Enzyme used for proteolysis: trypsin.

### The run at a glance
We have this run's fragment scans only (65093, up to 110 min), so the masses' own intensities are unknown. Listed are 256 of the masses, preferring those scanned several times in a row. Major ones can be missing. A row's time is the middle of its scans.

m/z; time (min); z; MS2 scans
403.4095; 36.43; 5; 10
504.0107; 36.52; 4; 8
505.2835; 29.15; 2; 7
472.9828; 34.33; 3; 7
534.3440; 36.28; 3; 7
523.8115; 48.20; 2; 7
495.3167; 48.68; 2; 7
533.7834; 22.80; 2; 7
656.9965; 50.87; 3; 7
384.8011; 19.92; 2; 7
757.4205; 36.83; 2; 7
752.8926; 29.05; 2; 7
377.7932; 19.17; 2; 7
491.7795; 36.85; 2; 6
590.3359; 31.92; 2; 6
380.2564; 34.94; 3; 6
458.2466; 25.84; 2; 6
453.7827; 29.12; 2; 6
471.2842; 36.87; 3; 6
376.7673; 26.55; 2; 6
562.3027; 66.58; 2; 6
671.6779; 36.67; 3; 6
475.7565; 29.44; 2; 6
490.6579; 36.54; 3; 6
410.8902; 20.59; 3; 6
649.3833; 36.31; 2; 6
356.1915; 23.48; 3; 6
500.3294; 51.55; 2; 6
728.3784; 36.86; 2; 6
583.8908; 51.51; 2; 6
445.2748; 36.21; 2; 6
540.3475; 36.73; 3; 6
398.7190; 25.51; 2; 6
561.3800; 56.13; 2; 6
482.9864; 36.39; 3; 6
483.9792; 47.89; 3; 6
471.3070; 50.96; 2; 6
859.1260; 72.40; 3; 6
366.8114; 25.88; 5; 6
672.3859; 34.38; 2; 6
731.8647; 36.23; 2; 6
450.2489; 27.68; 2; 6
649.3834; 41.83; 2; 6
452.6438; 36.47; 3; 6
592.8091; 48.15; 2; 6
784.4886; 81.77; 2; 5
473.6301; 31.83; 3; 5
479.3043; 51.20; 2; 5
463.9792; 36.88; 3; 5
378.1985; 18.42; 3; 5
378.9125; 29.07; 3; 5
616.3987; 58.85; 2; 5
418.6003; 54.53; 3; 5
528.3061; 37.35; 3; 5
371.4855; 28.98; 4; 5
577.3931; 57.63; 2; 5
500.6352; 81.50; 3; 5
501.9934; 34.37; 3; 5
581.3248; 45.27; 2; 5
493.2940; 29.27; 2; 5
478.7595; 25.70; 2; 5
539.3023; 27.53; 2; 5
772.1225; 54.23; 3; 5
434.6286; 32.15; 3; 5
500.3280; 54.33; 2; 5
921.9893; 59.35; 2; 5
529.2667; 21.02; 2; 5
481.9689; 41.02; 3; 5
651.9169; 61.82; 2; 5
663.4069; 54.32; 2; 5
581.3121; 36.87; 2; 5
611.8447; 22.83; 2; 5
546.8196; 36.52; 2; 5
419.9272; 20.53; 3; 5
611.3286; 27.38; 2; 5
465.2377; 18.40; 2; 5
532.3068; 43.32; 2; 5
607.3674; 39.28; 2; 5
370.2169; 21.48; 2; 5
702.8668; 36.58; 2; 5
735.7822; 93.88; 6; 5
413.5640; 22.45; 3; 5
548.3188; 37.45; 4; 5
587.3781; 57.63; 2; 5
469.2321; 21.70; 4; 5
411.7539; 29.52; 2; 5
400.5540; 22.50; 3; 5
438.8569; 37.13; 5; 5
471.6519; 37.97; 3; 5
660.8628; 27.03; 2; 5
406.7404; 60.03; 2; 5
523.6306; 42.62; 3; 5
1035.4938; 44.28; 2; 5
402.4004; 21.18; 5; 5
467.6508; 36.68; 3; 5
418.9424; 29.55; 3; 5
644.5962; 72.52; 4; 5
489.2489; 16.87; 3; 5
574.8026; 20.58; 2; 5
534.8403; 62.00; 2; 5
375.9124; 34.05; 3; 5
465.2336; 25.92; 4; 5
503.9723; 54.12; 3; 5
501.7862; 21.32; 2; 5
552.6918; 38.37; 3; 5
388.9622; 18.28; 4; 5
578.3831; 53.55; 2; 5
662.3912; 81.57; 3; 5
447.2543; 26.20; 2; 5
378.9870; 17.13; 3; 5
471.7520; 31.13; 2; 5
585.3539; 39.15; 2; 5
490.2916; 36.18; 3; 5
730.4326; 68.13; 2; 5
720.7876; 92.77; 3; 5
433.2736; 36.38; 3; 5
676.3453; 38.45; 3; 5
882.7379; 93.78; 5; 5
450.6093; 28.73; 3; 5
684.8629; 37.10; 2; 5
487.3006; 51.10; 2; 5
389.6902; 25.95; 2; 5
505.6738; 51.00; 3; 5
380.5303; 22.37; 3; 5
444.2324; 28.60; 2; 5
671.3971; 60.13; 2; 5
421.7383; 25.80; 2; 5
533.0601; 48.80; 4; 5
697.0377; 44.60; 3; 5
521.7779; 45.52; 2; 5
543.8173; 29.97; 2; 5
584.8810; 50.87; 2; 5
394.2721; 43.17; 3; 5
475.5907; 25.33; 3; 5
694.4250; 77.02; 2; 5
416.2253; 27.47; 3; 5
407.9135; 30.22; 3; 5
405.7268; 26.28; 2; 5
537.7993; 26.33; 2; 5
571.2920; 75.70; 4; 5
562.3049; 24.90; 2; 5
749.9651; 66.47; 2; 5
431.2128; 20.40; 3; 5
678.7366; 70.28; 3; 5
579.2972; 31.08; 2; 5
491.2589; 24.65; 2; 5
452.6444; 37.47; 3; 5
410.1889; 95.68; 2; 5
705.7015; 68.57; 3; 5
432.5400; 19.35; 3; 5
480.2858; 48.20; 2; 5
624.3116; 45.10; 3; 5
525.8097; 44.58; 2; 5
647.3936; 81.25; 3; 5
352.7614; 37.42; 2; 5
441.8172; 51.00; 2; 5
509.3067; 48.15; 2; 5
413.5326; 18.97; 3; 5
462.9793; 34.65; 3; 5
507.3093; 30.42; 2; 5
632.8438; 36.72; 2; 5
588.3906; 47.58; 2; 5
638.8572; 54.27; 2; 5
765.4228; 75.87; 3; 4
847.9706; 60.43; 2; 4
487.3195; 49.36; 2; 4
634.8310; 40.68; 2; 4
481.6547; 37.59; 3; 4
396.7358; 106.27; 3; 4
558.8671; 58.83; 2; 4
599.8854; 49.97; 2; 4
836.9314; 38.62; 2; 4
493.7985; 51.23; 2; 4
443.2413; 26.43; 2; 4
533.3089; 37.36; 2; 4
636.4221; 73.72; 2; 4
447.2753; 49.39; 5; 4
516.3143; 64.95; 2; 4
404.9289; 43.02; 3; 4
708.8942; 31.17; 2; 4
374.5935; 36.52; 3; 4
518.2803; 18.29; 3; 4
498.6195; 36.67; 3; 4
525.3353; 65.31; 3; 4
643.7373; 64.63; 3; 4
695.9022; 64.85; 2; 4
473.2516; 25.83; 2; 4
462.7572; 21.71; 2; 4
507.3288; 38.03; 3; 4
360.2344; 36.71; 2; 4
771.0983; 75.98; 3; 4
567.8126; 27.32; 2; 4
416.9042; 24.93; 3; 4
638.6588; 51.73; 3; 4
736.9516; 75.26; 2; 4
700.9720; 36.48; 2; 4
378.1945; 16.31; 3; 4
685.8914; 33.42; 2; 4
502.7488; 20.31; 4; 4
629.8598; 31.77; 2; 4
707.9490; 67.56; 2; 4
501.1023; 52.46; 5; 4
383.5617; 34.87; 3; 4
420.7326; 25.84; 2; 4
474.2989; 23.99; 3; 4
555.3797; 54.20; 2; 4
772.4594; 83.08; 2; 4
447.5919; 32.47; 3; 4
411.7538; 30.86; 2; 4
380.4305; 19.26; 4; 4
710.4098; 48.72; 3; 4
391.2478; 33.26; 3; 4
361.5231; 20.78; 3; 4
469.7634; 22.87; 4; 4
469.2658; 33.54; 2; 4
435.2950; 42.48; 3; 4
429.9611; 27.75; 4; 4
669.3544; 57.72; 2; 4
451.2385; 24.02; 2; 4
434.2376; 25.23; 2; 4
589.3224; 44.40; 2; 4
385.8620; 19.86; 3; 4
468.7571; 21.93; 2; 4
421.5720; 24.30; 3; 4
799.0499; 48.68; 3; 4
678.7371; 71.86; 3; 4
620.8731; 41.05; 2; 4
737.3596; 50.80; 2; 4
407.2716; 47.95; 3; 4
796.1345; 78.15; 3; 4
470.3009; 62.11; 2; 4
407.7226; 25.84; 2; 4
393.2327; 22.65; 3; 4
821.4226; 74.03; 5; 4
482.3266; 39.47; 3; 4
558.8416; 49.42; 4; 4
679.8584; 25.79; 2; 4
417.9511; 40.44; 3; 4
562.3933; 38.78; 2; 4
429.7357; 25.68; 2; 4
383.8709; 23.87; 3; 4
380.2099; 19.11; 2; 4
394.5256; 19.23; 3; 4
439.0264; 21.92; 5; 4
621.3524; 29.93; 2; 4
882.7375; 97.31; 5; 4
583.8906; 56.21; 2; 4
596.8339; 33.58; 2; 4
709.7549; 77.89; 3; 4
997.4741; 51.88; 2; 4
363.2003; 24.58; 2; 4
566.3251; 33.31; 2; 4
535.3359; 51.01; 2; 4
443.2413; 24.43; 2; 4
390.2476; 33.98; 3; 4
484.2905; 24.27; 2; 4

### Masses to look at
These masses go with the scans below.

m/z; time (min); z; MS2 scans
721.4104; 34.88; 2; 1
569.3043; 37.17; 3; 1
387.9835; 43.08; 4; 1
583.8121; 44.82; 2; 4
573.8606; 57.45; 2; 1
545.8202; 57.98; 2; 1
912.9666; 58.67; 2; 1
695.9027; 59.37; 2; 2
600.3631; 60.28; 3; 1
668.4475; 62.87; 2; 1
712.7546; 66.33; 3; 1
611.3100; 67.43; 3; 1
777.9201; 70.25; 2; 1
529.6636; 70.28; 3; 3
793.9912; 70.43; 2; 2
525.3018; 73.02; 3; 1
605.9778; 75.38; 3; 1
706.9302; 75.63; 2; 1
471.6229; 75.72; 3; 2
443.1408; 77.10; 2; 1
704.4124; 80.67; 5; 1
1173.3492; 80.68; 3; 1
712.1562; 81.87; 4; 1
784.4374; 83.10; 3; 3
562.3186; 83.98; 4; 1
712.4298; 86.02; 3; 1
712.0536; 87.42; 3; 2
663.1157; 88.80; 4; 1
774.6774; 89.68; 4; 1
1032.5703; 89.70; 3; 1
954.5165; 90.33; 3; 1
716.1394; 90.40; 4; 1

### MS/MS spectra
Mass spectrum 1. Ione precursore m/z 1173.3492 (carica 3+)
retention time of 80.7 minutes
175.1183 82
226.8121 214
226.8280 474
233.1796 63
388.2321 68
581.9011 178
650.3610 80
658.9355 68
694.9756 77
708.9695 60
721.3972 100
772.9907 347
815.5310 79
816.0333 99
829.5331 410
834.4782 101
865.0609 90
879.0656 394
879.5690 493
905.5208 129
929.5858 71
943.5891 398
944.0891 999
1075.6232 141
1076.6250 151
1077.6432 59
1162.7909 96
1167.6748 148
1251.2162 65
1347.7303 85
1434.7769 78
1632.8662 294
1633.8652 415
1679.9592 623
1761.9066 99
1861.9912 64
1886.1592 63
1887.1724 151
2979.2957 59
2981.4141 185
Peaks accounted for: y1 +R at 175.1183; y4 +AAA at 388.2321; y6 +YV at 650.3610; y7 +A at 721.3972; y8 +L at 834.4782; y9 +A at 905.5208; y11 +GI at 1075.6232; y14 +GNT at 1347.7303; y15 +S at 1434.7769; y17 +PT at 1632.8662; y18 +E at 1761.9066; b5 at 1162.7909; b5 2+ at 581.9011; b7 2+ +PG at 658.9355; b9 2+ +VE at 772.9907; b10 2+ +L at 829.5331; b11 2+ +V at 879.0656; b12 +E at 1886.1592; b12 2+ at 943.5891; b15-NH3 2+ at 1077.6432; parent-NH3 3+ at 1167.6748; b11 2+ isotope at 879.5690; y11 isotope at 1076.6250; y17 isotope at 1633.8652
Best match: [TMTpro]-RGVLK[TMTpro]PGVELVEPTSGNTGIALAYVAAAR 99%

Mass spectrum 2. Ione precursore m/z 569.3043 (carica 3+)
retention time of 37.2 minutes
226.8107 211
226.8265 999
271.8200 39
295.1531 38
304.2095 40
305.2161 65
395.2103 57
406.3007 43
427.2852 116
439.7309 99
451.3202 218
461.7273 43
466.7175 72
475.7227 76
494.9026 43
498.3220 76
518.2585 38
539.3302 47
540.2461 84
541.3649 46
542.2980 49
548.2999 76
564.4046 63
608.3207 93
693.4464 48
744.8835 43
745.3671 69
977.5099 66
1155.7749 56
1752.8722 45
Peaks accounted for: none made
Best match: no confident match

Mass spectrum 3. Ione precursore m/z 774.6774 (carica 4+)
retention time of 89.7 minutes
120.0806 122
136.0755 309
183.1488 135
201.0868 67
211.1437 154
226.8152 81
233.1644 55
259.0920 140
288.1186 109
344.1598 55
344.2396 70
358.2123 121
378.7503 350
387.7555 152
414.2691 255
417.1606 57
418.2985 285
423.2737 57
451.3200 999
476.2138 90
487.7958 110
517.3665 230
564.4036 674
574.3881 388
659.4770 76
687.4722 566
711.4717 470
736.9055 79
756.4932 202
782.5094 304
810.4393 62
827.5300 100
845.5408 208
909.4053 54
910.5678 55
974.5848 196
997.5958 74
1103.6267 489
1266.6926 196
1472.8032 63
Peaks accounted for: y1 +K[TMTpro] at 451.3200; y2 +I at 564.4036; y3 +F at 711.4717; y4 +A at 782.5094; y5 +Q at 910.5678; y6 +S at 997.5958; y10 at 1472.8032; y10 2+ at 736.9055; y11 2+ +F at 810.4393; b1 +[TMTpro]-I at 418.2985; b2 +V at 517.3665; b3 +G at 574.3881; b4 +I at 687.4722; b6 +SA at 845.5408; b7 +E at 974.5848; b8 +E at 1103.6267; b9 +Y at 1266.6926; b5-H2O at 756.4932; b6-H2O at 827.5300; a4 at 659.4770; internal PI-CO at 183.1488; internal AE at 201.0868; internal PI at 211.1437; internal EE at 259.0920; internal SAE at 288.1186; internal PIF at 358.2123; internal SAEE at 417.1606; internal PTYN at 476.2138; imm. F at 120.0806; imm. Y at 136.0755
Best match: [TMTpro]-IVGISAEEYPIFPTYNSQAFIK[TMTpro] 99%

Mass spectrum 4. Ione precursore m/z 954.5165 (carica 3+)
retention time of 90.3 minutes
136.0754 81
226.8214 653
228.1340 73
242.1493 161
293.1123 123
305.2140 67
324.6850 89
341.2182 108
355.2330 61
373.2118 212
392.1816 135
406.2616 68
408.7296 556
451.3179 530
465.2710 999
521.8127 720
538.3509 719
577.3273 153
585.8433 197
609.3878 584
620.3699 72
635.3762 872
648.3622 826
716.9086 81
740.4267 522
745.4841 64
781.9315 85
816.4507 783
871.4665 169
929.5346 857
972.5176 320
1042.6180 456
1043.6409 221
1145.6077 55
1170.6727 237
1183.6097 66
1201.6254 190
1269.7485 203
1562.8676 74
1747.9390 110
Peaks accounted for: y1 +K[TMTpro] at 451.3179; y2 +S at 538.3509; y3 +A at 609.3878; y4 +M at 740.4267; y5 +M at 871.4665; y6 +T at 972.5176; y9 +GTA at 1201.6254; b1 +[TMTpro]-T at 406.2616; b3 +GN at 577.3273; b4 +A at 648.3622; b6 +PA at 816.4507; b7 +I at 929.5346; b8 +L at 1042.6180; b9 +Q at 1170.6727; b10 +V at 1269.7485; y9-H2O at 1183.6097; a4 at 620.3699; internal QV at 228.1340; internal LQ at 242.1493; internal YE at 293.1123; internal LQV at 341.2182; internal ILQ at 355.2330; internal VYE at 392.1816; imm. Y at 136.0754; cleaved tag at 305.2140
Best match: [TMTpro]-TGNAPAILQVYEVGTATMMASK[TMTpro] 65%; alternatively [TMTpro]-TGNAPALLQVYEVGTATMMASK[TMTpro] 35%

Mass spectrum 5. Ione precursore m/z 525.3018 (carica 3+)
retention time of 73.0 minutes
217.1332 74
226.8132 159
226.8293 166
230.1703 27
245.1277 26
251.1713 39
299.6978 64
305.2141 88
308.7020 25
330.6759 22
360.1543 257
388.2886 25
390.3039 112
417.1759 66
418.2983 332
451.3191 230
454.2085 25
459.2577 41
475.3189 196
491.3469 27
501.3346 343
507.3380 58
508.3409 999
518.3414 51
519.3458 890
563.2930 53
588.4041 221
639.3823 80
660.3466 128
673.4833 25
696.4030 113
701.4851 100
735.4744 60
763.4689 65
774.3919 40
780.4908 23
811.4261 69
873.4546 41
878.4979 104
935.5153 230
Peaks accounted for: y1 +K[TMTpro] at 451.3191; y2 +G at 508.3409; y3 +M at 639.3823; y4 +G at 696.4030; y5 +N[Deamidated] at 811.4261; b1 +[TMTpro]-I at 418.2983; b2 +T at 519.3458; b4 +PF at 763.4689; b5 +N[Deamidated] at 878.4979; b6 +G at 935.5153; b2-H2O at 501.3346; a1 at 390.3039; a2 at 491.3469; a3 at 588.4041; a4 at 735.4744; internal PF-CO at 217.1332; internal PF at 245.1277; internal PFN[Deamidated] at 360.1543; internal PFN[Deamidated]G at 417.1759; cleaved tag at 305.2141
Best match: [TMTpro]-ITPFN[Deamidated]GMGK[TMTpro] 99%

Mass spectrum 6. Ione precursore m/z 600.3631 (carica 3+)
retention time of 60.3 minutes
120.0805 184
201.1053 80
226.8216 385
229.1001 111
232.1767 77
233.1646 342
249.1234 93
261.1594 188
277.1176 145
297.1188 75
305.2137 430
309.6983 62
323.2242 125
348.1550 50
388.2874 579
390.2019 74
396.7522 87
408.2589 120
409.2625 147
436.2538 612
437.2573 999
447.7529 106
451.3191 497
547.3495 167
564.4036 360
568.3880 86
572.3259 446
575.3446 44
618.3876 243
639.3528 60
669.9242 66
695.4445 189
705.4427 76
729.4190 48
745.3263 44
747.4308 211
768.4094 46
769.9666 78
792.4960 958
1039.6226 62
Peaks accounted for: y1 +K[TMTpro] at 451.3191; y2 +L at 564.4036; y3 +M at 695.4445; y4 +P at 792.4960; y4 2+ at 396.7522; y6 2+ +NK[TMTpro] at 669.9242; y7 2+ +A at 705.4427; y8 2+ +E at 769.9666; b2 +IF at 261.1594; b3 +E at 390.2019; a2 at 233.1646; internal FEA at 348.1550; internal ANK[TMTpro] at 618.3876; internal EANK[TMTpro] at 747.4308; imm. F at 120.0805; cleaved tag at 305.2137
Best match: IFEANK[TMTpro]PMLK[TMTpro] 99%

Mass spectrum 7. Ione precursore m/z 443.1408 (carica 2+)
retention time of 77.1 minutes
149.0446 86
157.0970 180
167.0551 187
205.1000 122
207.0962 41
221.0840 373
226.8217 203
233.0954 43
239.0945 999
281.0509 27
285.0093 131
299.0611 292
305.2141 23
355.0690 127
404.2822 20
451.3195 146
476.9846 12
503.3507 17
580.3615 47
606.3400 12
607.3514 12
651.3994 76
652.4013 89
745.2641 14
Peaks accounted for: none made
Best match: no peptide assigned

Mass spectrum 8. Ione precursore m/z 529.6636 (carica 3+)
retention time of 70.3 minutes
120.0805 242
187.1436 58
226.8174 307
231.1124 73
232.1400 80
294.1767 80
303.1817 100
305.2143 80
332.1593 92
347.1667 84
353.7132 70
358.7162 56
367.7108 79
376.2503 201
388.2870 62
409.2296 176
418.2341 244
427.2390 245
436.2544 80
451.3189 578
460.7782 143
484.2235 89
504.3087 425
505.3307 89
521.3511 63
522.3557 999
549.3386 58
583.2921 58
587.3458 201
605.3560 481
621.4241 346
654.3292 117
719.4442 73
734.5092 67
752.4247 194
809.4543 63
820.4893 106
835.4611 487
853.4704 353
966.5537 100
Peaks accounted for: y1 +K[TMTpro] at 451.3189; y2 +A at 522.3557; y3 +V at 621.4241; y4 +L at 734.5092; b1 +[TMTpro]-A at 376.2503; b2 +Q at 504.3087; b3 +T at 605.3560; b4 +F at 752.4247; b5 +T at 853.4704; b6 +L at 966.5537; y2-NH3 at 505.3307; b3-H2O at 587.3458; b5-H2O at 835.4611; imm. F at 120.0805; cleaved tag at 305.2143
Best match: [TMTpro]-AQTFTLVAK[TMTpro] 99%

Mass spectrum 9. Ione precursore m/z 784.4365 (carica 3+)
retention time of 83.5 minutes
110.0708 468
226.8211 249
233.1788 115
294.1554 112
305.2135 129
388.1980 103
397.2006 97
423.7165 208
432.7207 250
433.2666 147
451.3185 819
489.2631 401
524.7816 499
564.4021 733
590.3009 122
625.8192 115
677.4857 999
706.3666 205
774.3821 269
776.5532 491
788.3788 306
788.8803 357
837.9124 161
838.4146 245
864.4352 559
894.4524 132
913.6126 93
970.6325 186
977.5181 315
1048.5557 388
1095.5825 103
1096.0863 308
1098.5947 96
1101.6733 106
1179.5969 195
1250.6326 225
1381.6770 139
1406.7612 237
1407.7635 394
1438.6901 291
Peaks accounted for: y1 +K[TMTpro] at 451.3185; y2 +L at 564.4021; y3 +I at 677.4857; y4 +V at 776.5532; y5 +H at 913.6126; y6 +G at 970.6325; y7 +M at 1101.6733; b1 +[TMTpro]-Q at 433.2666; b4 +GTD at 706.3666; b6 +SA at 864.4352; b7 +L at 977.5181; b8 +A at 1048.5557; b9 +M at 1179.5969; b10 +A at 1250.6326; b11 +M at 1381.6770; b12 +G at 1438.6901; b13 2+ +H at 788.3788; b14 2+ +V at 837.9124; b15 2+ +I at 894.4524; internal GHV at 294.1554; imm. H at 110.0708; cleaved tag at 305.2135; b13 2+ isotope at 788.8803; b14 2+ isotope at 838.4146
Best match: [TMTpro]-QGTDSALAMAMGHVILK[TMTpro] 99%

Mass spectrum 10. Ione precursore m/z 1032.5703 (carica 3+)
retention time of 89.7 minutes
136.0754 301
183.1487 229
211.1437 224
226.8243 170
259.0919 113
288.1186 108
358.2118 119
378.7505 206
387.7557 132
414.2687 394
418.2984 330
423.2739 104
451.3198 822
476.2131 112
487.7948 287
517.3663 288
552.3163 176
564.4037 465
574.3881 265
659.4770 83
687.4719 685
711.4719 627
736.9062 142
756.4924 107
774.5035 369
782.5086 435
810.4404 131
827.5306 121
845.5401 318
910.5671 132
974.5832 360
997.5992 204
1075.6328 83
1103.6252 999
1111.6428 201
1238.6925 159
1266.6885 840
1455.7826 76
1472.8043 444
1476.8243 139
Same neutral mass as scan 3, in a different charge state and at about the same time. Shared peaks include that scan's y2, y3, y4, y5, y6, y10, y10 2+ and y11 2+.
Peaks accounted for: y1 +K[TMTpro] at 451.3198; y2 +I at 564.4037; y3 +F at 711.4719; y4 +A at 782.5086; y5 +Q at 910.5671; y6 +S at 997.5992; y7 +N at 1111.6428; y10 +PTY at 1472.8043; y10 2+ at 736.9062; y11 2+ +F at 810.4404; b1 +[TMTpro]-I at 418.2984; b2 +V at 517.3663; b3 +G at 574.3881; b4 +I at 687.4719; b5 +S at 774.5035; b6 +A at 845.5401; b7 +E at 974.5832; b8 +E at 1103.6252; b9 +Y at 1266.6885; b11 +PI at 1476.8243; y10-NH3 at 1455.7826; b5-H2O at 756.4924; b6-H2O at 827.5306; a4 at 659.4770; a8 at 1075.6328; a9 at 1238.6925; internal PI-CO at 183.1487; internal PI at 211.1437; internal EE at 259.0919; internal SAE at 288.1186; internal PIF at 358.2118; internal PTYN at 476.2131; imm. Y at 136.0754
Best match: [TMTpro]-IVGISAEEYPIFPTYNSQAFIK[TMTpro] 99%

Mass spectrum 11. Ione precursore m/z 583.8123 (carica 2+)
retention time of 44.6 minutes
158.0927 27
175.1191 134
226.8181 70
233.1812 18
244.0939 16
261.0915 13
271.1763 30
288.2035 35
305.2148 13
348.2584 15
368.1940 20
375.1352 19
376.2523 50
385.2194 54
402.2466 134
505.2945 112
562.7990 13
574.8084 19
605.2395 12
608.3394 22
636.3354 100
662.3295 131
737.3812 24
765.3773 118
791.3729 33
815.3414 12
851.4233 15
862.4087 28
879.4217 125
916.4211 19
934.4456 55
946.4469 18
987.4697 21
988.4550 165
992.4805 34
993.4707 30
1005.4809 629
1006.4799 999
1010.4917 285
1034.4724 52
Peaks accounted for: y1 +R at 175.1191; y2 +L at 288.2035; y3 +N at 402.2466; y5 +ME at 662.3295; y6 +E at 791.3729; b1 +[TMTpro]-A at 376.2523; b2 +E at 505.2945; b3 +M at 636.3354; b4 +E at 765.3773; b5 +N at 879.4217; y1-NH3 at 158.0927; y2-NH3 at 271.1763; y3-NH3 at 385.2194; a1 at 348.2584; a3 at 608.3394; a4 at 737.3812; a5 at 851.4233; parent-H2O 2+ at 574.8084; internal MEN at 375.1352; cleaved tag at 305.2148
Best match: [TMTpro]-AEMENLR 99%

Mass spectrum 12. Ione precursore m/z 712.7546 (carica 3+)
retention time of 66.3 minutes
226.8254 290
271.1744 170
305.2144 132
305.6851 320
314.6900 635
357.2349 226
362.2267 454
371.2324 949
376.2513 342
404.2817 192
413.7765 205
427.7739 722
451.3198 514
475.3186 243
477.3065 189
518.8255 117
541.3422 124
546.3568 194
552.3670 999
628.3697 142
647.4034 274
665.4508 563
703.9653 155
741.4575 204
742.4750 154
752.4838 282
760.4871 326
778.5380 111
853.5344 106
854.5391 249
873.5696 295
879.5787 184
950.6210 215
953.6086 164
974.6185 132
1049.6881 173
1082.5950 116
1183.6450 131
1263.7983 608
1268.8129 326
Peaks accounted for: y1 +K[TMTpro] at 451.3198; y2 +T at 552.3670; y3 +L at 665.4508; y4 +S at 752.4838; y5 +T at 853.5344; y8 +GDG at 1082.5950; y9 +T at 1183.6450; b1 +[TMTpro]-V at 404.2817; b2 +H at 541.3422; b2 2+ at 271.1744; b3 +S at 628.3697; b3 2+ at 314.6900; b4 +L at 741.4575; b4 2+ at 371.2324; b5 +L at 854.5391; b5 2+ at 427.7739; b6 +V at 953.6086; b6 2+ at 477.3065; b3-H2O 2+ at 305.6851; b4-H2O 2+ at 362.2267; b7-H2O 2+ at 518.8255; cleaved tag at 305.2144
Best match: [TMTpro]-VHSLLVTGDGTSLTK[TMTpro] 99%
Further peaks fit a co-eluting peptide: [TMTpro]-AVATIITK[TMTpro] (2+, m/z 712.97): b2 at 475.3186; b3 at 546.3568; b4 at 647.4034; b5 at 760.4871; y4 at 778.5380; b6 at 873.5696; y5 at 879.5787; y6 at 950.6210; b7 at 974.6185; y7 at 1049.6881

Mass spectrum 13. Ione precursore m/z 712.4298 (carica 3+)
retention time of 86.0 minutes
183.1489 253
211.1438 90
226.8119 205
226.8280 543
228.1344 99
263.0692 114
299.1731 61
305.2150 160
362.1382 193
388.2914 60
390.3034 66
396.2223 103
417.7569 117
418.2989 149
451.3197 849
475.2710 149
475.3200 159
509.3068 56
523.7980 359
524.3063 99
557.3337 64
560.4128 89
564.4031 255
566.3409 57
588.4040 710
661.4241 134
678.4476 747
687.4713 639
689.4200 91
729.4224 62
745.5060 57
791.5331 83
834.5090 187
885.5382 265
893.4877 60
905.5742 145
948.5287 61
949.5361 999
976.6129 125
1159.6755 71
Peaks accounted for: y1 +K[TMTpro] at 451.3197; y2 +I at 564.4031; y3 +N at 678.4476; y4 +I at 791.5331; y5 +N at 905.5742; y6 +A at 976.6129; b1 +[TMTpro]-L at 418.2989; b2 +G at 475.3200; b3 +I at 588.4040; b4 +V at 687.4713; b5 +M[Oxidation] at 834.5090; b6 +D at 949.5361; b8 +PI at 1159.6755; y3-NH3 at 661.4241; b6-CH4SO at 885.5382; a1 at 390.3034; a3 at 560.4128; internal PI-CO at 183.1489; internal PI at 211.1438; internal NI at 228.1344; internal M[Oxidation]D at 263.0692; internal IAN at 299.1731; internal VM[Oxidation]D at 362.1382; internal PIAN at 396.2223; internal PIANI at 509.3068; cleaved tag at 305.2150
Best match: [TMTpro]-LGIVM[Oxidation]DPIANINIK[TMTpro] 99%

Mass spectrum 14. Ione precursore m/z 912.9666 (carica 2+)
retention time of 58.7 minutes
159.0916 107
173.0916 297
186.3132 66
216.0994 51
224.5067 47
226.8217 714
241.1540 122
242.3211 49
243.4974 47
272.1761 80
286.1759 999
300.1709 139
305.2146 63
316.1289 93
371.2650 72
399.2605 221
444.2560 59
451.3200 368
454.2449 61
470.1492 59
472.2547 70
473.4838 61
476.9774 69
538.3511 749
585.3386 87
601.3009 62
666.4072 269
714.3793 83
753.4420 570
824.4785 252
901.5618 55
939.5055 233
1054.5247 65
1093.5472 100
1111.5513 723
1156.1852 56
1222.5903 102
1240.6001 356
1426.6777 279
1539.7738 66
Peaks accounted for: y1 +K[TMTpro] at 451.3200; y2 +S at 538.3511; y3 +Q at 666.4072; y4 +S at 753.4420; y5 +A at 824.4785; y6 +D at 939.5055; y7 +D at 1054.5247; y8 +G at 1111.5513; y9 +E at 1240.6001; y10 +W at 1426.6777; y11 +I at 1539.7738; b2 +TA at 173.0916; b3 +I at 286.1759; b4 +I at 399.2605; b5 +W at 585.3386; b6 +E at 714.3793; y8-H2O at 1093.5472; y9-H2O at 1222.5903; a4 at 371.2650; internal SQ at 216.0994; internal IW-CO at 272.1761; internal IW at 300.1709; internal WE at 316.1289; imm. W at 159.0916; cleaved tag at 305.2146
Best match: TAIIWEGDDASQSK[TMTpro] 99%

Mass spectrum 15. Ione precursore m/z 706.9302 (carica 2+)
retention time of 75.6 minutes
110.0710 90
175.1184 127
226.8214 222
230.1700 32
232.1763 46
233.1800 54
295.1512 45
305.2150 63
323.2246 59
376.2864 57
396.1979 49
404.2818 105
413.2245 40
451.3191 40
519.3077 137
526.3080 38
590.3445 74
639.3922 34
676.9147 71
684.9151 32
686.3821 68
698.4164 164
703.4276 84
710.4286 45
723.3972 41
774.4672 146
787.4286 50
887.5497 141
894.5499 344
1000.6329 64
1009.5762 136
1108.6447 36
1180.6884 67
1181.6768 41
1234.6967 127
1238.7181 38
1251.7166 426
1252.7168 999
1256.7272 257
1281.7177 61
Peaks accounted for: y1 +R at 175.1184; y3 +TH at 413.2245; y4 +I at 526.3080; y5 +L at 639.3922; y6 +A at 710.4286; y8 +AL at 894.5499; y9 +D at 1009.5762; b1 +[TMTpro]-V at 404.2818; b2 +D at 519.3077; b3 +A at 590.3445; b4 +L at 703.4276; b5 +A at 774.4672; b6 +L at 887.5497; b7 +I at 1000.6329; y2-NH3 at 295.1512; y3-NH3 at 396.1979; a1 at 376.2864; parent-NH3 2+ at 698.4164; imm. H at 110.0710; cleaved tag at 305.2150
Best match: [TMTpro]-VDALALITHR 99%

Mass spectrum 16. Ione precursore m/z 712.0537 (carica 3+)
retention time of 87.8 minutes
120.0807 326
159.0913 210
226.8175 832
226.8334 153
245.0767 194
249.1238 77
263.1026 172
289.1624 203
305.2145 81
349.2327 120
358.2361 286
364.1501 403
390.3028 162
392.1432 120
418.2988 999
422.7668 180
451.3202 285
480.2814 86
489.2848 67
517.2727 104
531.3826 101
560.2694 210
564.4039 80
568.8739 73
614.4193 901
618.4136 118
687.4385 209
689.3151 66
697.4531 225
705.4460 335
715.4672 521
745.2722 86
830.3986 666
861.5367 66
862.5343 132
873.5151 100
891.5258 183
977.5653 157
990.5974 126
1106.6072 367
Peaks accounted for: y2 +NR at 289.1624; y4 +ID at 517.2727; y7 +PTD at 830.3986; b1 +[TMTpro]-I at 418.2988; b2 +I at 531.3826; b3 +S at 618.4136; b4 +S at 705.4460; b5 +W at 891.5258; b6 +V at 990.5974; b4-H2O at 687.4385; b5-H2O at 873.5151; a1 at 390.3028; imm. W at 159.0913; cleaved tag at 305.2145
Best match: [TMTpro]-IISSWVNSLPTDIDNR 99%

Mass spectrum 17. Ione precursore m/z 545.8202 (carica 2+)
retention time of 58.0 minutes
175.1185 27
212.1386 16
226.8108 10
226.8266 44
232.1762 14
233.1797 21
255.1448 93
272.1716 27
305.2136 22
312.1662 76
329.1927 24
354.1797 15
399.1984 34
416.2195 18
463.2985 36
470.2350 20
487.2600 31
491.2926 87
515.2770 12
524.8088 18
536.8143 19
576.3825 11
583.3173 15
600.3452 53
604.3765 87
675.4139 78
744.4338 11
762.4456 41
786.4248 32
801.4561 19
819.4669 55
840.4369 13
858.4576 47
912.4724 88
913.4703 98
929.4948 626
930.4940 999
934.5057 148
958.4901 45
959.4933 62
Peaks accounted for: y1 +R at 175.1185; y2 +P at 272.1716; y3 +G at 329.1927; y4 +S at 416.2195; y5 +A at 487.2600; y6 +L at 600.3452; b1 +[TMTpro]-W at 491.2926; b2 +L at 604.3765; b3 +A at 675.4139; b4 +S at 762.4456; b5 +G at 819.4669; y2-NH3 at 255.1448; y3-NH3 at 312.1662; y4-NH3 at 399.1984; y5-NH3 at 470.2350; y6-NH3 at 583.3173; b4-H2O at 744.4338; b5-H2O at 801.4561; a1 at 463.2985; a2 at 576.3825; parent-H2O 2+ at 536.8143; cleaved tag at 305.2136
Best match: [TMTpro]-WLASGPR 99%

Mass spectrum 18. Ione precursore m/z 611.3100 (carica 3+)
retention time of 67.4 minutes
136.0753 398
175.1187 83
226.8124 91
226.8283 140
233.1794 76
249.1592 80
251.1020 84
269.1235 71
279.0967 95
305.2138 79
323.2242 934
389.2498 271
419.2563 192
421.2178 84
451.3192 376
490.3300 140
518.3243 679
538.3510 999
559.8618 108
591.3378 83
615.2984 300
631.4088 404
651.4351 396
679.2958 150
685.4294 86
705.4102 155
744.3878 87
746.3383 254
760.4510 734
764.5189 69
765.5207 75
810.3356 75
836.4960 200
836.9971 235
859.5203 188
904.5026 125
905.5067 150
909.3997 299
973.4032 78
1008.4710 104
Peaks accounted for: y1 +R at 175.1187; y5 at 679.2958; y6 +M at 810.3356; y7 +Y at 973.4032; b2 +[TMTpro]-GG at 419.2563; b3 +V at 518.3243; b4 +L at 631.4088; b5 +E at 760.4510; b6 +V at 859.5203; y3-CH4SO at 421.2178; y5-CH4SO at 615.2984; y6-CH4SO at 746.3383; y7-CH4SO at 909.3997; y8-CH4SO at 1008.4710; a3 at 490.3300; imm. Y at 136.0753; cleaved tag at 305.2138
Best match: [TMTpro]-GGVLEVYMGHYM[Oxidation]R 98%
Further peaks fit a co-eluting peptide: [TMTpro]-AQSVVDYLISK[TMTpro] (3+, m/z 611.03): y1 at 451.3192; y2 at 538.3510; b3 at 591.3378; y3 at 651.4351; y4 at 764.5189; b6 at 904.5026

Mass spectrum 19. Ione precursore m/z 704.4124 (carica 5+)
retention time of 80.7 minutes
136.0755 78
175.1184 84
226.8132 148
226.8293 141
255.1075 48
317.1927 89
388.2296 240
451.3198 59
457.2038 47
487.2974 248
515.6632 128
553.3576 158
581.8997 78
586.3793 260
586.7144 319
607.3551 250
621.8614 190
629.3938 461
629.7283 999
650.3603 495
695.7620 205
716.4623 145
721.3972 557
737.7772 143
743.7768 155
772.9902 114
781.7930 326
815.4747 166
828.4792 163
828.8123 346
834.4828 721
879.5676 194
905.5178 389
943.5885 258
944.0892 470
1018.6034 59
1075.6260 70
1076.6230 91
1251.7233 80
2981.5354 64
The same neutral mass as scan 1, in a different charge state and at about the same time. The peaks in common include scan 1's b12 2+, y1, y4, y6, y7, y8, y9 and y11.
Peaks accounted for: y1 +R at 175.1184; y3 +AA at 317.1927; y4 +A at 388.2296; y5 +V at 487.2974; y6 +Y at 650.3603; y7 +A at 721.3972; y8 +L at 834.4828; y9 +A at 905.5178; y10 +I at 1018.6034; y11 +G at 1075.6260; b5 2+ at 581.8997; b9 2+ at 772.9902; b9 3+ at 515.6632; b10 3+ +L at 553.3576; b11 3+ +V at 586.3793; b12 2+ +E at 943.5885; b12 3+ at 629.3938; internal PTSGN at 457.2038; imm. Y at 136.0755; b11 3+ isotope at 586.7144; b12 3+ isotope at 629.7283; b12 2+ isotope at 944.0892; y11 isotope at 1076.6230
Best match: [TMTpro]-RGVLK[TMTpro]PGVELVEPTSGNTGIALAYVAAAR 99%

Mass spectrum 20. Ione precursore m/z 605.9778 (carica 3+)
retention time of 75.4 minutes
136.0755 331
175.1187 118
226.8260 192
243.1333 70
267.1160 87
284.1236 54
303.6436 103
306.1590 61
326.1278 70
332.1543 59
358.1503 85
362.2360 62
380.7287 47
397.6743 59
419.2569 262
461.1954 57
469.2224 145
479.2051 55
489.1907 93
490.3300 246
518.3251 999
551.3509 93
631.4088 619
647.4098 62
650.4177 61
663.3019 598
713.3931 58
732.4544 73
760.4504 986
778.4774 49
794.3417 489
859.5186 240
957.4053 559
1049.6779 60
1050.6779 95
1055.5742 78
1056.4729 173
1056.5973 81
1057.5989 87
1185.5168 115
Compared with scan 18, this peptide measures about 16.00 Da lighter. The peaks in common include that scan's b2, b3, b4, b5, b6 and y1. Moved by the same mass: that scan's y5 to 663.3019, y6 to 794.3417, y7 to 957.4053.
Peaks accounted for: y1 +R at 175.1187; y2 +M at 306.1590; y3 +Y at 469.2224; y4 2+ +H at 303.6436; y5 +G at 663.3019; y5 2+ at 332.1543; y6 +M at 794.3417; y6 2+ at 397.6743; y7 +Y at 957.4053; y7 2+ at 479.2051; y8 +V at 1056.4729; y9 +E at 1185.5168; b1 +[TMTpro]-G at 362.2360; b2 +G at 419.2569; b3 +V at 518.3251; b4 +L at 631.4088; b5 +E at 760.4504; b6 +V at 859.5186; a3 at 490.3300; a5 at 732.4544; internal LE at 243.1333; internal MGH at 326.1278; internal GHY at 358.1503; internal YMGH at 489.1907; imm. Y at 136.0755
Best match: [TMTpro]-GGVLEVYMGHYMR 99%

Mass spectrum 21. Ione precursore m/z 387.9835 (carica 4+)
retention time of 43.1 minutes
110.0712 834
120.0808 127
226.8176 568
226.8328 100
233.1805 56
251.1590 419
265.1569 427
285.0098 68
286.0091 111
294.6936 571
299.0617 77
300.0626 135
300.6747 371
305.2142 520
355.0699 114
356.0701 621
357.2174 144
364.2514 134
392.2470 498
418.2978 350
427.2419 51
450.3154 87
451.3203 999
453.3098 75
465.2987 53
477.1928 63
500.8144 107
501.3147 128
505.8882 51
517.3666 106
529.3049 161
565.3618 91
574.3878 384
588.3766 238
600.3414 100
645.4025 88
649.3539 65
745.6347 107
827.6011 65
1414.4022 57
Peaks accounted for: y1 +K[TMTpro] at 451.3203; y2 +H at 588.3766; y2 2+ at 294.6936; b1 +[TMTpro]-S at 392.2470; b2 +H at 529.3049; b2 2+ at 265.1569; b3 +A at 600.3414; b3 2+ at 300.6747; b4 2+ +L at 357.2174; a1 at 364.2514; a2 at 501.3147; imm. H at 110.0712; imm. F at 120.0808; cleaved tag at 305.2142
Best match: [TMTpro]-SHALFTHK[TMTpro] 99%

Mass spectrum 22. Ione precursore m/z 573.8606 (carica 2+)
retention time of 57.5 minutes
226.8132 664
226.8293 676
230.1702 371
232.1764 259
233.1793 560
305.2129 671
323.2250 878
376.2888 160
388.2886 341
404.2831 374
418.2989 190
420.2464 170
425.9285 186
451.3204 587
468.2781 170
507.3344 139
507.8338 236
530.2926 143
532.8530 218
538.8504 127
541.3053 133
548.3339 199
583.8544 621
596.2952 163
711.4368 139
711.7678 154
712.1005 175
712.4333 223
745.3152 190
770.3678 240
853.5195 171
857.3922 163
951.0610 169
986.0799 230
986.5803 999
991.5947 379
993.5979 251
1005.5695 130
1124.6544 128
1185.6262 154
Peaks accounted for: none made
Best match: none found

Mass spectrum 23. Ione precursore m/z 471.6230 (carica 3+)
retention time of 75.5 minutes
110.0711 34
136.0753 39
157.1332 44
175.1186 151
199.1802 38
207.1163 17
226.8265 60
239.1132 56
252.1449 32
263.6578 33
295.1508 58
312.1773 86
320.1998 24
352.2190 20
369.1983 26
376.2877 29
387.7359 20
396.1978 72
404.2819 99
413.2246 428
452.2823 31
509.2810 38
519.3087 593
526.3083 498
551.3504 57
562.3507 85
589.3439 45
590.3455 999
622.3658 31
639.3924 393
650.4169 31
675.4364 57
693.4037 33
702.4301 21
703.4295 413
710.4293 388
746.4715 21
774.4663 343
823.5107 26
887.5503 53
Same neutral mass as scan 15, at another charge and at about the same time. Recurring here: scan 15's b4, b5, b6, y1, y3, y4, y5 and y6.
Peaks accounted for: y1 +R at 175.1186; y2 +H at 312.1773; y3 +T at 413.2246; y3 2+ at 207.1163; y4 +I at 526.3083; y4 2+ at 263.6578; y5 +L at 639.3924; y5 2+ at 320.1998; y6 +A at 710.4293; y7 +L at 823.5107; b1 +[TMTpro]-V at 404.2819; b2 +D at 519.3087; b3 +A at 590.3455; b4 +L at 703.4295; b5 +A at 774.4663; b6 +L at 887.5503; y2-NH3 at 295.1508; y3-NH3 at 396.1978; y4-NH3 at 509.2810; y5-NH3 at 622.3658; y6-NH3 at 693.4037; a1 at 376.2877; a3 at 562.3507; a4 at 675.4364; a5 at 746.4715; internal TH at 239.1132; imm. H at 110.0711
Best match: [TMTpro]-VDALALITHR 99%

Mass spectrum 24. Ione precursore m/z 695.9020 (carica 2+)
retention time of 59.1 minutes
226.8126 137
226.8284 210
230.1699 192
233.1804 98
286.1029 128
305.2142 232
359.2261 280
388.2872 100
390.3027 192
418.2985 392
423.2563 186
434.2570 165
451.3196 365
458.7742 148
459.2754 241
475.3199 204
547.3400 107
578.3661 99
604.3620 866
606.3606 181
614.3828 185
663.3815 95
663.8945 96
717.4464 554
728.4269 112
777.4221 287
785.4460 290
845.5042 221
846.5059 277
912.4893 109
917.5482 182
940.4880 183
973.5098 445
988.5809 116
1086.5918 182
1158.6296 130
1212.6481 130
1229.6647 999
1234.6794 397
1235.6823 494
Peaks accounted for: y1 +K[TMTpro] at 451.3196; y2 +Y at 614.3828; y3 +N at 728.4269; y4 +G at 785.4460; y6 +GM at 973.5098; b1 +[TMTpro]-L at 418.2985; b2 +G at 475.3199; b3 +M at 606.3606; b4 +G at 663.3815; b5 +N at 777.4221; b6 +Y at 940.4880; a1 at 390.3027; a3 at 578.3661; a6 at 912.4893; cleaved tag at 305.2142
Best match: [TMTpro]-LGMGNYK[TMTpro] 99%

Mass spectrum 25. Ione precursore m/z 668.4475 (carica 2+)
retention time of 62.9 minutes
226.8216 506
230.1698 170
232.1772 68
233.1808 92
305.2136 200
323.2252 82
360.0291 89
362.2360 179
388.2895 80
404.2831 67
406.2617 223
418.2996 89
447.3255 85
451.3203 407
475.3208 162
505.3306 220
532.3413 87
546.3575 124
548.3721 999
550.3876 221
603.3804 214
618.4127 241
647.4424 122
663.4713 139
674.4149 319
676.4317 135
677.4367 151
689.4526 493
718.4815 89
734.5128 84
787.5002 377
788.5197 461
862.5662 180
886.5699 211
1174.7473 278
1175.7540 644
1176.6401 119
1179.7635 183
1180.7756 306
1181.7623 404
Peaks accounted for: y1 +K[TMTpro] at 451.3203; y2 +P at 548.3721; y3 +V at 647.4424; y4 +A at 718.4815; b1 +[TMTpro]-T at 406.2617; b2 +V at 505.3306; b3 +I at 618.4127; b4 +A at 689.4526; b5 +V at 788.5197; cleaved tag at 305.2136
Best match: [TMTpro]-TVIAVPK[TMTpro] 90%

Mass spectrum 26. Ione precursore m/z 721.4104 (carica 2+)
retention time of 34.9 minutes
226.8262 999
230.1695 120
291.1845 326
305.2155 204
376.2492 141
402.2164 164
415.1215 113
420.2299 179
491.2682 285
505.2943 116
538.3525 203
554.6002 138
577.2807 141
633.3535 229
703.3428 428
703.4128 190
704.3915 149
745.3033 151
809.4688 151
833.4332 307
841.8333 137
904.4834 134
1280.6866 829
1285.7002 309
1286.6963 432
Peaks accounted for: y2 +SK[TMTpro] at 538.3525; y5 +AEA at 809.4688; b1 +[TMTpro]-A at 376.2492; b2 +E at 505.2943; b3 +Q at 633.3535; b4 +A at 704.3915; b5 +E at 833.4332; cleaved tag at 305.2155
Best match: [TMTpro]-AEQAEASK[TMTpro] 99%

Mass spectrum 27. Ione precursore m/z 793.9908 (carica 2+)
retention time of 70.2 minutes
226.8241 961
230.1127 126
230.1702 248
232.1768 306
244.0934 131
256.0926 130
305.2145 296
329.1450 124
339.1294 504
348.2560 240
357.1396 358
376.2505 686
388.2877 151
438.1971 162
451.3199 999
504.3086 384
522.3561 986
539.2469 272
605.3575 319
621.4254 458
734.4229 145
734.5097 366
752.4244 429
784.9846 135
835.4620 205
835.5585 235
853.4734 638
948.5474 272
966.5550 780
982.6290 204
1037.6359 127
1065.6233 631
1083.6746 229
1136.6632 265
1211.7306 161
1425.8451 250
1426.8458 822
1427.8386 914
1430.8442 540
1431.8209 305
Same neutral mass as scan 8, in a different charge state and at about the same time. Recurring here: scan 8's b3, b4, b5, b6, y1, y2, y3 and y4.
Peaks accounted for: y1 +K[TMTpro] at 451.3199; y2 +A at 522.3561; y3 +V at 621.4254; y4 +L at 734.5097; y5 +T at 835.5585; y6 +F at 982.6290; y7 +T at 1083.6746; y8 +Q at 1211.7306; b1 +[TMTpro]-A at 376.2505; b2 +Q at 504.3086; b3 +T at 605.3575; b4 +F at 752.4244; b5 +T at 853.4734; b6 +L at 966.5550; b7 +V at 1065.6233; b8 +A at 1136.6632; b4-H2O at 734.4229; b5-H2O at 835.4620; b6-H2O at 948.5474; a1 at 348.2560; a7 at 1037.6359; parent-H2O 2+ at 784.9846; internal QT at 230.1127; cleaved tag at 305.2145
Best match: [TMTpro]-AQTFTLVAK[TMTpro] 99%

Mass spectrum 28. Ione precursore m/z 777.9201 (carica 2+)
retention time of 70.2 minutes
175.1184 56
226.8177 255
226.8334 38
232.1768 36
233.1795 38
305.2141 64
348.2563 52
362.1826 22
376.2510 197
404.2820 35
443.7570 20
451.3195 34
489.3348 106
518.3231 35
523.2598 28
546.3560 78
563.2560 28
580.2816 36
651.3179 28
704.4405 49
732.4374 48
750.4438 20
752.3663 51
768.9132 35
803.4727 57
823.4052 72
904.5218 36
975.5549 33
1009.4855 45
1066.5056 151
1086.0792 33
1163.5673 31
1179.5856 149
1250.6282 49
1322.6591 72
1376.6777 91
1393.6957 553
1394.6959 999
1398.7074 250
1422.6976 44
Peaks accounted for: y1 +R at 175.1184; y5 at 523.2598; y6 +G at 580.2816; y7 +A at 651.3179; y8 +T at 752.3663; y9 +A at 823.4052; y10 +W at 1009.4855; y11 +G at 1066.5056; y12 +L at 1179.5856; b1 +[TMTpro]-A at 376.2510; b2 +L at 489.3348; b3 +G at 546.3560; b4 +W at 732.4374; b5 +A at 803.4727; b6 +T at 904.5218; b7 +A at 975.5549; y3-NH3 at 362.1826; y6-NH3 at 563.2560; a1 at 348.2563; a4 at 704.4405; parent-H2O 2+ at 768.9132; cleaved tag at 305.2141
Best match: [TMTpro]-ALGWATAGGSGFR 99%

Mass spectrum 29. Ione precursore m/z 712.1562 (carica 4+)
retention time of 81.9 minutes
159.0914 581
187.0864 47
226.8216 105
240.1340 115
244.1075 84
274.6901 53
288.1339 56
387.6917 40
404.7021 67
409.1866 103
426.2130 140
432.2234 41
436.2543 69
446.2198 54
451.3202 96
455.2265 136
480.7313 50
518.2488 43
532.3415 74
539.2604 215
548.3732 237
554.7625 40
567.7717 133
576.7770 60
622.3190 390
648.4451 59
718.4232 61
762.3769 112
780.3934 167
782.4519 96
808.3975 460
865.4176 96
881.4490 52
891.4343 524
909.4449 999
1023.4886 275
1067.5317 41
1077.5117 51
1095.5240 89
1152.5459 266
Peaks accounted for: y1 +K[TMTpro] at 451.3202; y2 +P at 548.3732; y2 2+ at 274.6901; b2 +[TMTpro]-NL at 532.3415; b7 2+ at 718.4232; b8 2+ +Q at 782.4519; imm. W at 159.0914
Best match: [TMTpro]-NLLNEDK[TMTpro]QWSLSNFPK[TMTpro] 90%

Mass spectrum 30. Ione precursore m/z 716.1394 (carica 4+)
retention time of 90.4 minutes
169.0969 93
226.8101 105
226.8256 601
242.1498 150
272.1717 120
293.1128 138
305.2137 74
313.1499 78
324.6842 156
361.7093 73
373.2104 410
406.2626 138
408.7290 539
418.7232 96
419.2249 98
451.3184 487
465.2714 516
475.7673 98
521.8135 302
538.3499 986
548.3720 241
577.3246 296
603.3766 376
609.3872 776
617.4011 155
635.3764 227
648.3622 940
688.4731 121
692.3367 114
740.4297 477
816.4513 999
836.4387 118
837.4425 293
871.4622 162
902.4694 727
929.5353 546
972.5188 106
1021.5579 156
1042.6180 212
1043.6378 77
Peaks accounted for: y1 +K[TMTpro] at 451.3184; y2 +S at 538.3499; y3 +A at 609.3872; y4 +M at 740.4297; y5 +M at 871.4622; y6 +T at 972.5188; b1 +[TMTpro]-T at 406.2626; b3 +GN at 577.3246; b4 +A at 648.3622; b6 +PA at 816.4513; b7 +I at 929.5353; b8 +L at 1042.6180; y4-H2O 2+ at 361.7093; internal AP at 169.0969; internal LQ at 242.1498; internal YE at 293.1128; cleaved tag at 305.2137
Best match: [TMTpro]-TGNAPAILQVYEVGTATMMASK[TMTpro] 60%; alternatively [TMTpro]-TGNAPALLQVYEVGTATMMASK[TMTpro] 35%
Further peaks fit a co-eluting peptide: [TMTpro]-FGNVDLALIPIGAYEPR (3+, m/z 717.07): y2 at 272.1717; y6 at 692.3367; b5 at 837.4425; y8 at 902.4694; b7 at 1021.5579

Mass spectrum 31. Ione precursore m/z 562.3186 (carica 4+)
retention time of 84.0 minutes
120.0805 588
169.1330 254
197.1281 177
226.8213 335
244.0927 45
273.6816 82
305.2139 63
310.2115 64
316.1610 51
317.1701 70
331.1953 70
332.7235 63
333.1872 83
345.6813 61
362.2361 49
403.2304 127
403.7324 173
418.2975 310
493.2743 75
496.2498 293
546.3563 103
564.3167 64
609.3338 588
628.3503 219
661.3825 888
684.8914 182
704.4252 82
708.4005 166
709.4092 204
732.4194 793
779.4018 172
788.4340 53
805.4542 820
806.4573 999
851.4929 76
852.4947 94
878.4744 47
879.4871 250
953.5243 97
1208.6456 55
Peaks accounted for: y3 2+ +K[TMTpro]GR at 332.7235; y8 2+ at 628.3503; y9 2+ +I at 684.8914; b1 +[TMTpro]-G at 362.2361; b2 +M at 493.2743; b3 +A at 564.3167; b6 +SGA at 779.4018; b7 +V at 878.4744; imm. F at 120.0805; cleaved tag at 305.2139
Best match: [TMTpro]-GMASGAVIESFLDK[TMTpro]GR 90%
Further peaks fit a co-eluting peptide: [TMTpro]-LQDAFPVLYTGR (3+, m/z 561.98): y3 at 333.1872; y4 at 496.2498; b2 at 546.3563; y5 at 609.3338; b3 at 661.3825; y6 at 708.4005; b4 at 732.4194; y7 at 805.4542; b5 at 879.4871

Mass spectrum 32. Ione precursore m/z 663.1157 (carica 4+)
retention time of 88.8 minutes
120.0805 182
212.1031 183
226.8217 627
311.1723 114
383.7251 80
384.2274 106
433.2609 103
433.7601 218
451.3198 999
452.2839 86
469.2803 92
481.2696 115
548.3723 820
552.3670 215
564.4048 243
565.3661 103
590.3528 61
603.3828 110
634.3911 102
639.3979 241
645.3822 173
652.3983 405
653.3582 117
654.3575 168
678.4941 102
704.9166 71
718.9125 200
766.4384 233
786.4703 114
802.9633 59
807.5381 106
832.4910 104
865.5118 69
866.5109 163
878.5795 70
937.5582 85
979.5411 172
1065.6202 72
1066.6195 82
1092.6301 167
Peaks accounted for: y1 +K[TMTpro] at 451.3198; y2 +T at 552.3670; y3 +S at 639.3979; y4 +F at 786.4703; b1 +[TMTpro]-F at 452.2839; b2 +L at 565.3661; b3 +S at 652.3983; b6 +PTE at 979.5411; b7 +L at 1092.6301; b3-H2O at 634.3911; b5-H2O at 832.4910; internal PNV at 311.1723; imm. F at 120.0805
Best match: [TMTpro]-FLSPTELPNVQGFEFSTK[TMTpro] 99%

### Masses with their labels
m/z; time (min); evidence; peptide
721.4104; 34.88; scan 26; [TMTpro]-AEQAEASK[TMTpro]
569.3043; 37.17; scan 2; unassigned
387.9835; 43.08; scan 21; [TMTpro]-SHALFTHK[TMTpro]
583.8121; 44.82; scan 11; [TMTpro]-AEMENLR
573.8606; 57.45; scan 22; unassigned
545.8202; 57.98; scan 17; [TMTpro]-WLASGPR
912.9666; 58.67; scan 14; TAIIWEGDDASQSK[TMTpro]
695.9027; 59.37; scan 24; [TMTpro]-LGMGNYK[TMTpro]
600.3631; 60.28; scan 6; IFEANK[TMTpro]PMLK[TMTpro]
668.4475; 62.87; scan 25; [TMTpro]-TVIAVPK[TMTpro]
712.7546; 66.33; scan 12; [TMTpro]-VHSLLVTGDGTSLTK[TMTpro]
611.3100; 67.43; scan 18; [TMTpro]-GGVLEVYMGHYM[Oxidation]R
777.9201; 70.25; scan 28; [TMTpro]-ALGWATAGGSGFR
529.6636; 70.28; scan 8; [TMTpro]-AQTFTLVAK[TMTpro]
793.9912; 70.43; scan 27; [TMTpro]-AQTFTLVAK[TMTpro]
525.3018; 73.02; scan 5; [TMTpro]-ITPFN[Deamidated]GMGK[TMTpro]
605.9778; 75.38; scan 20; [TMTpro]-GGVLEVYMGHYMR
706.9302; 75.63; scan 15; [TMTpro]-VDALALITHR
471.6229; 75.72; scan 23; [TMTpro]-VDALALITHR
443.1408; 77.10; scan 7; unassigned
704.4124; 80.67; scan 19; [TMTpro]-RGVLK[TMTpro]PGVELVEPTSGNTGIALAYVAAAR
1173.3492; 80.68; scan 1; [TMTpro]-RGVLK[TMTpro]PGVELVEPTSGNTGIALAYVAAAR
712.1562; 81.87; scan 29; [TMTpro]-NLLNEDK[TMTpro]QWSLSNFPK[TMTpro]
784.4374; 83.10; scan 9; [TMTpro]-QGTDSALAMAMGHVILK[TMTpro]
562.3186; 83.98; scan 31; [TMTpro]-GMASGAVIESFLDK[TMTpro]GR
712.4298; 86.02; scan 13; [TMTpro]-LGIVM[Oxidation]DPIANINIK[TMTpro]
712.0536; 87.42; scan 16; [TMTpro]-IISSWVNSLPTDIDNR
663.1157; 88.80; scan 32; [TMTpro]-FLSPTELPNVQGFEFSTK[TMTpro]
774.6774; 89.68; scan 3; [TMTpro]-IVGISAEEYPIFPTYNSQAFIK[TMTpro]
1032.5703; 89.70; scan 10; [TMTpro]-IVGISAEEYPIFPTYNSQAFIK[TMTpro]
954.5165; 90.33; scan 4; [TMTpro]-TGNAPAILQVYEVGTATMMASK[TMTpro] (I or L uncertain)
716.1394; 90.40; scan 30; [TMTpro]-TGNAPAILQVYEVGTATMMASK[TMTpro] (I or L uncertain)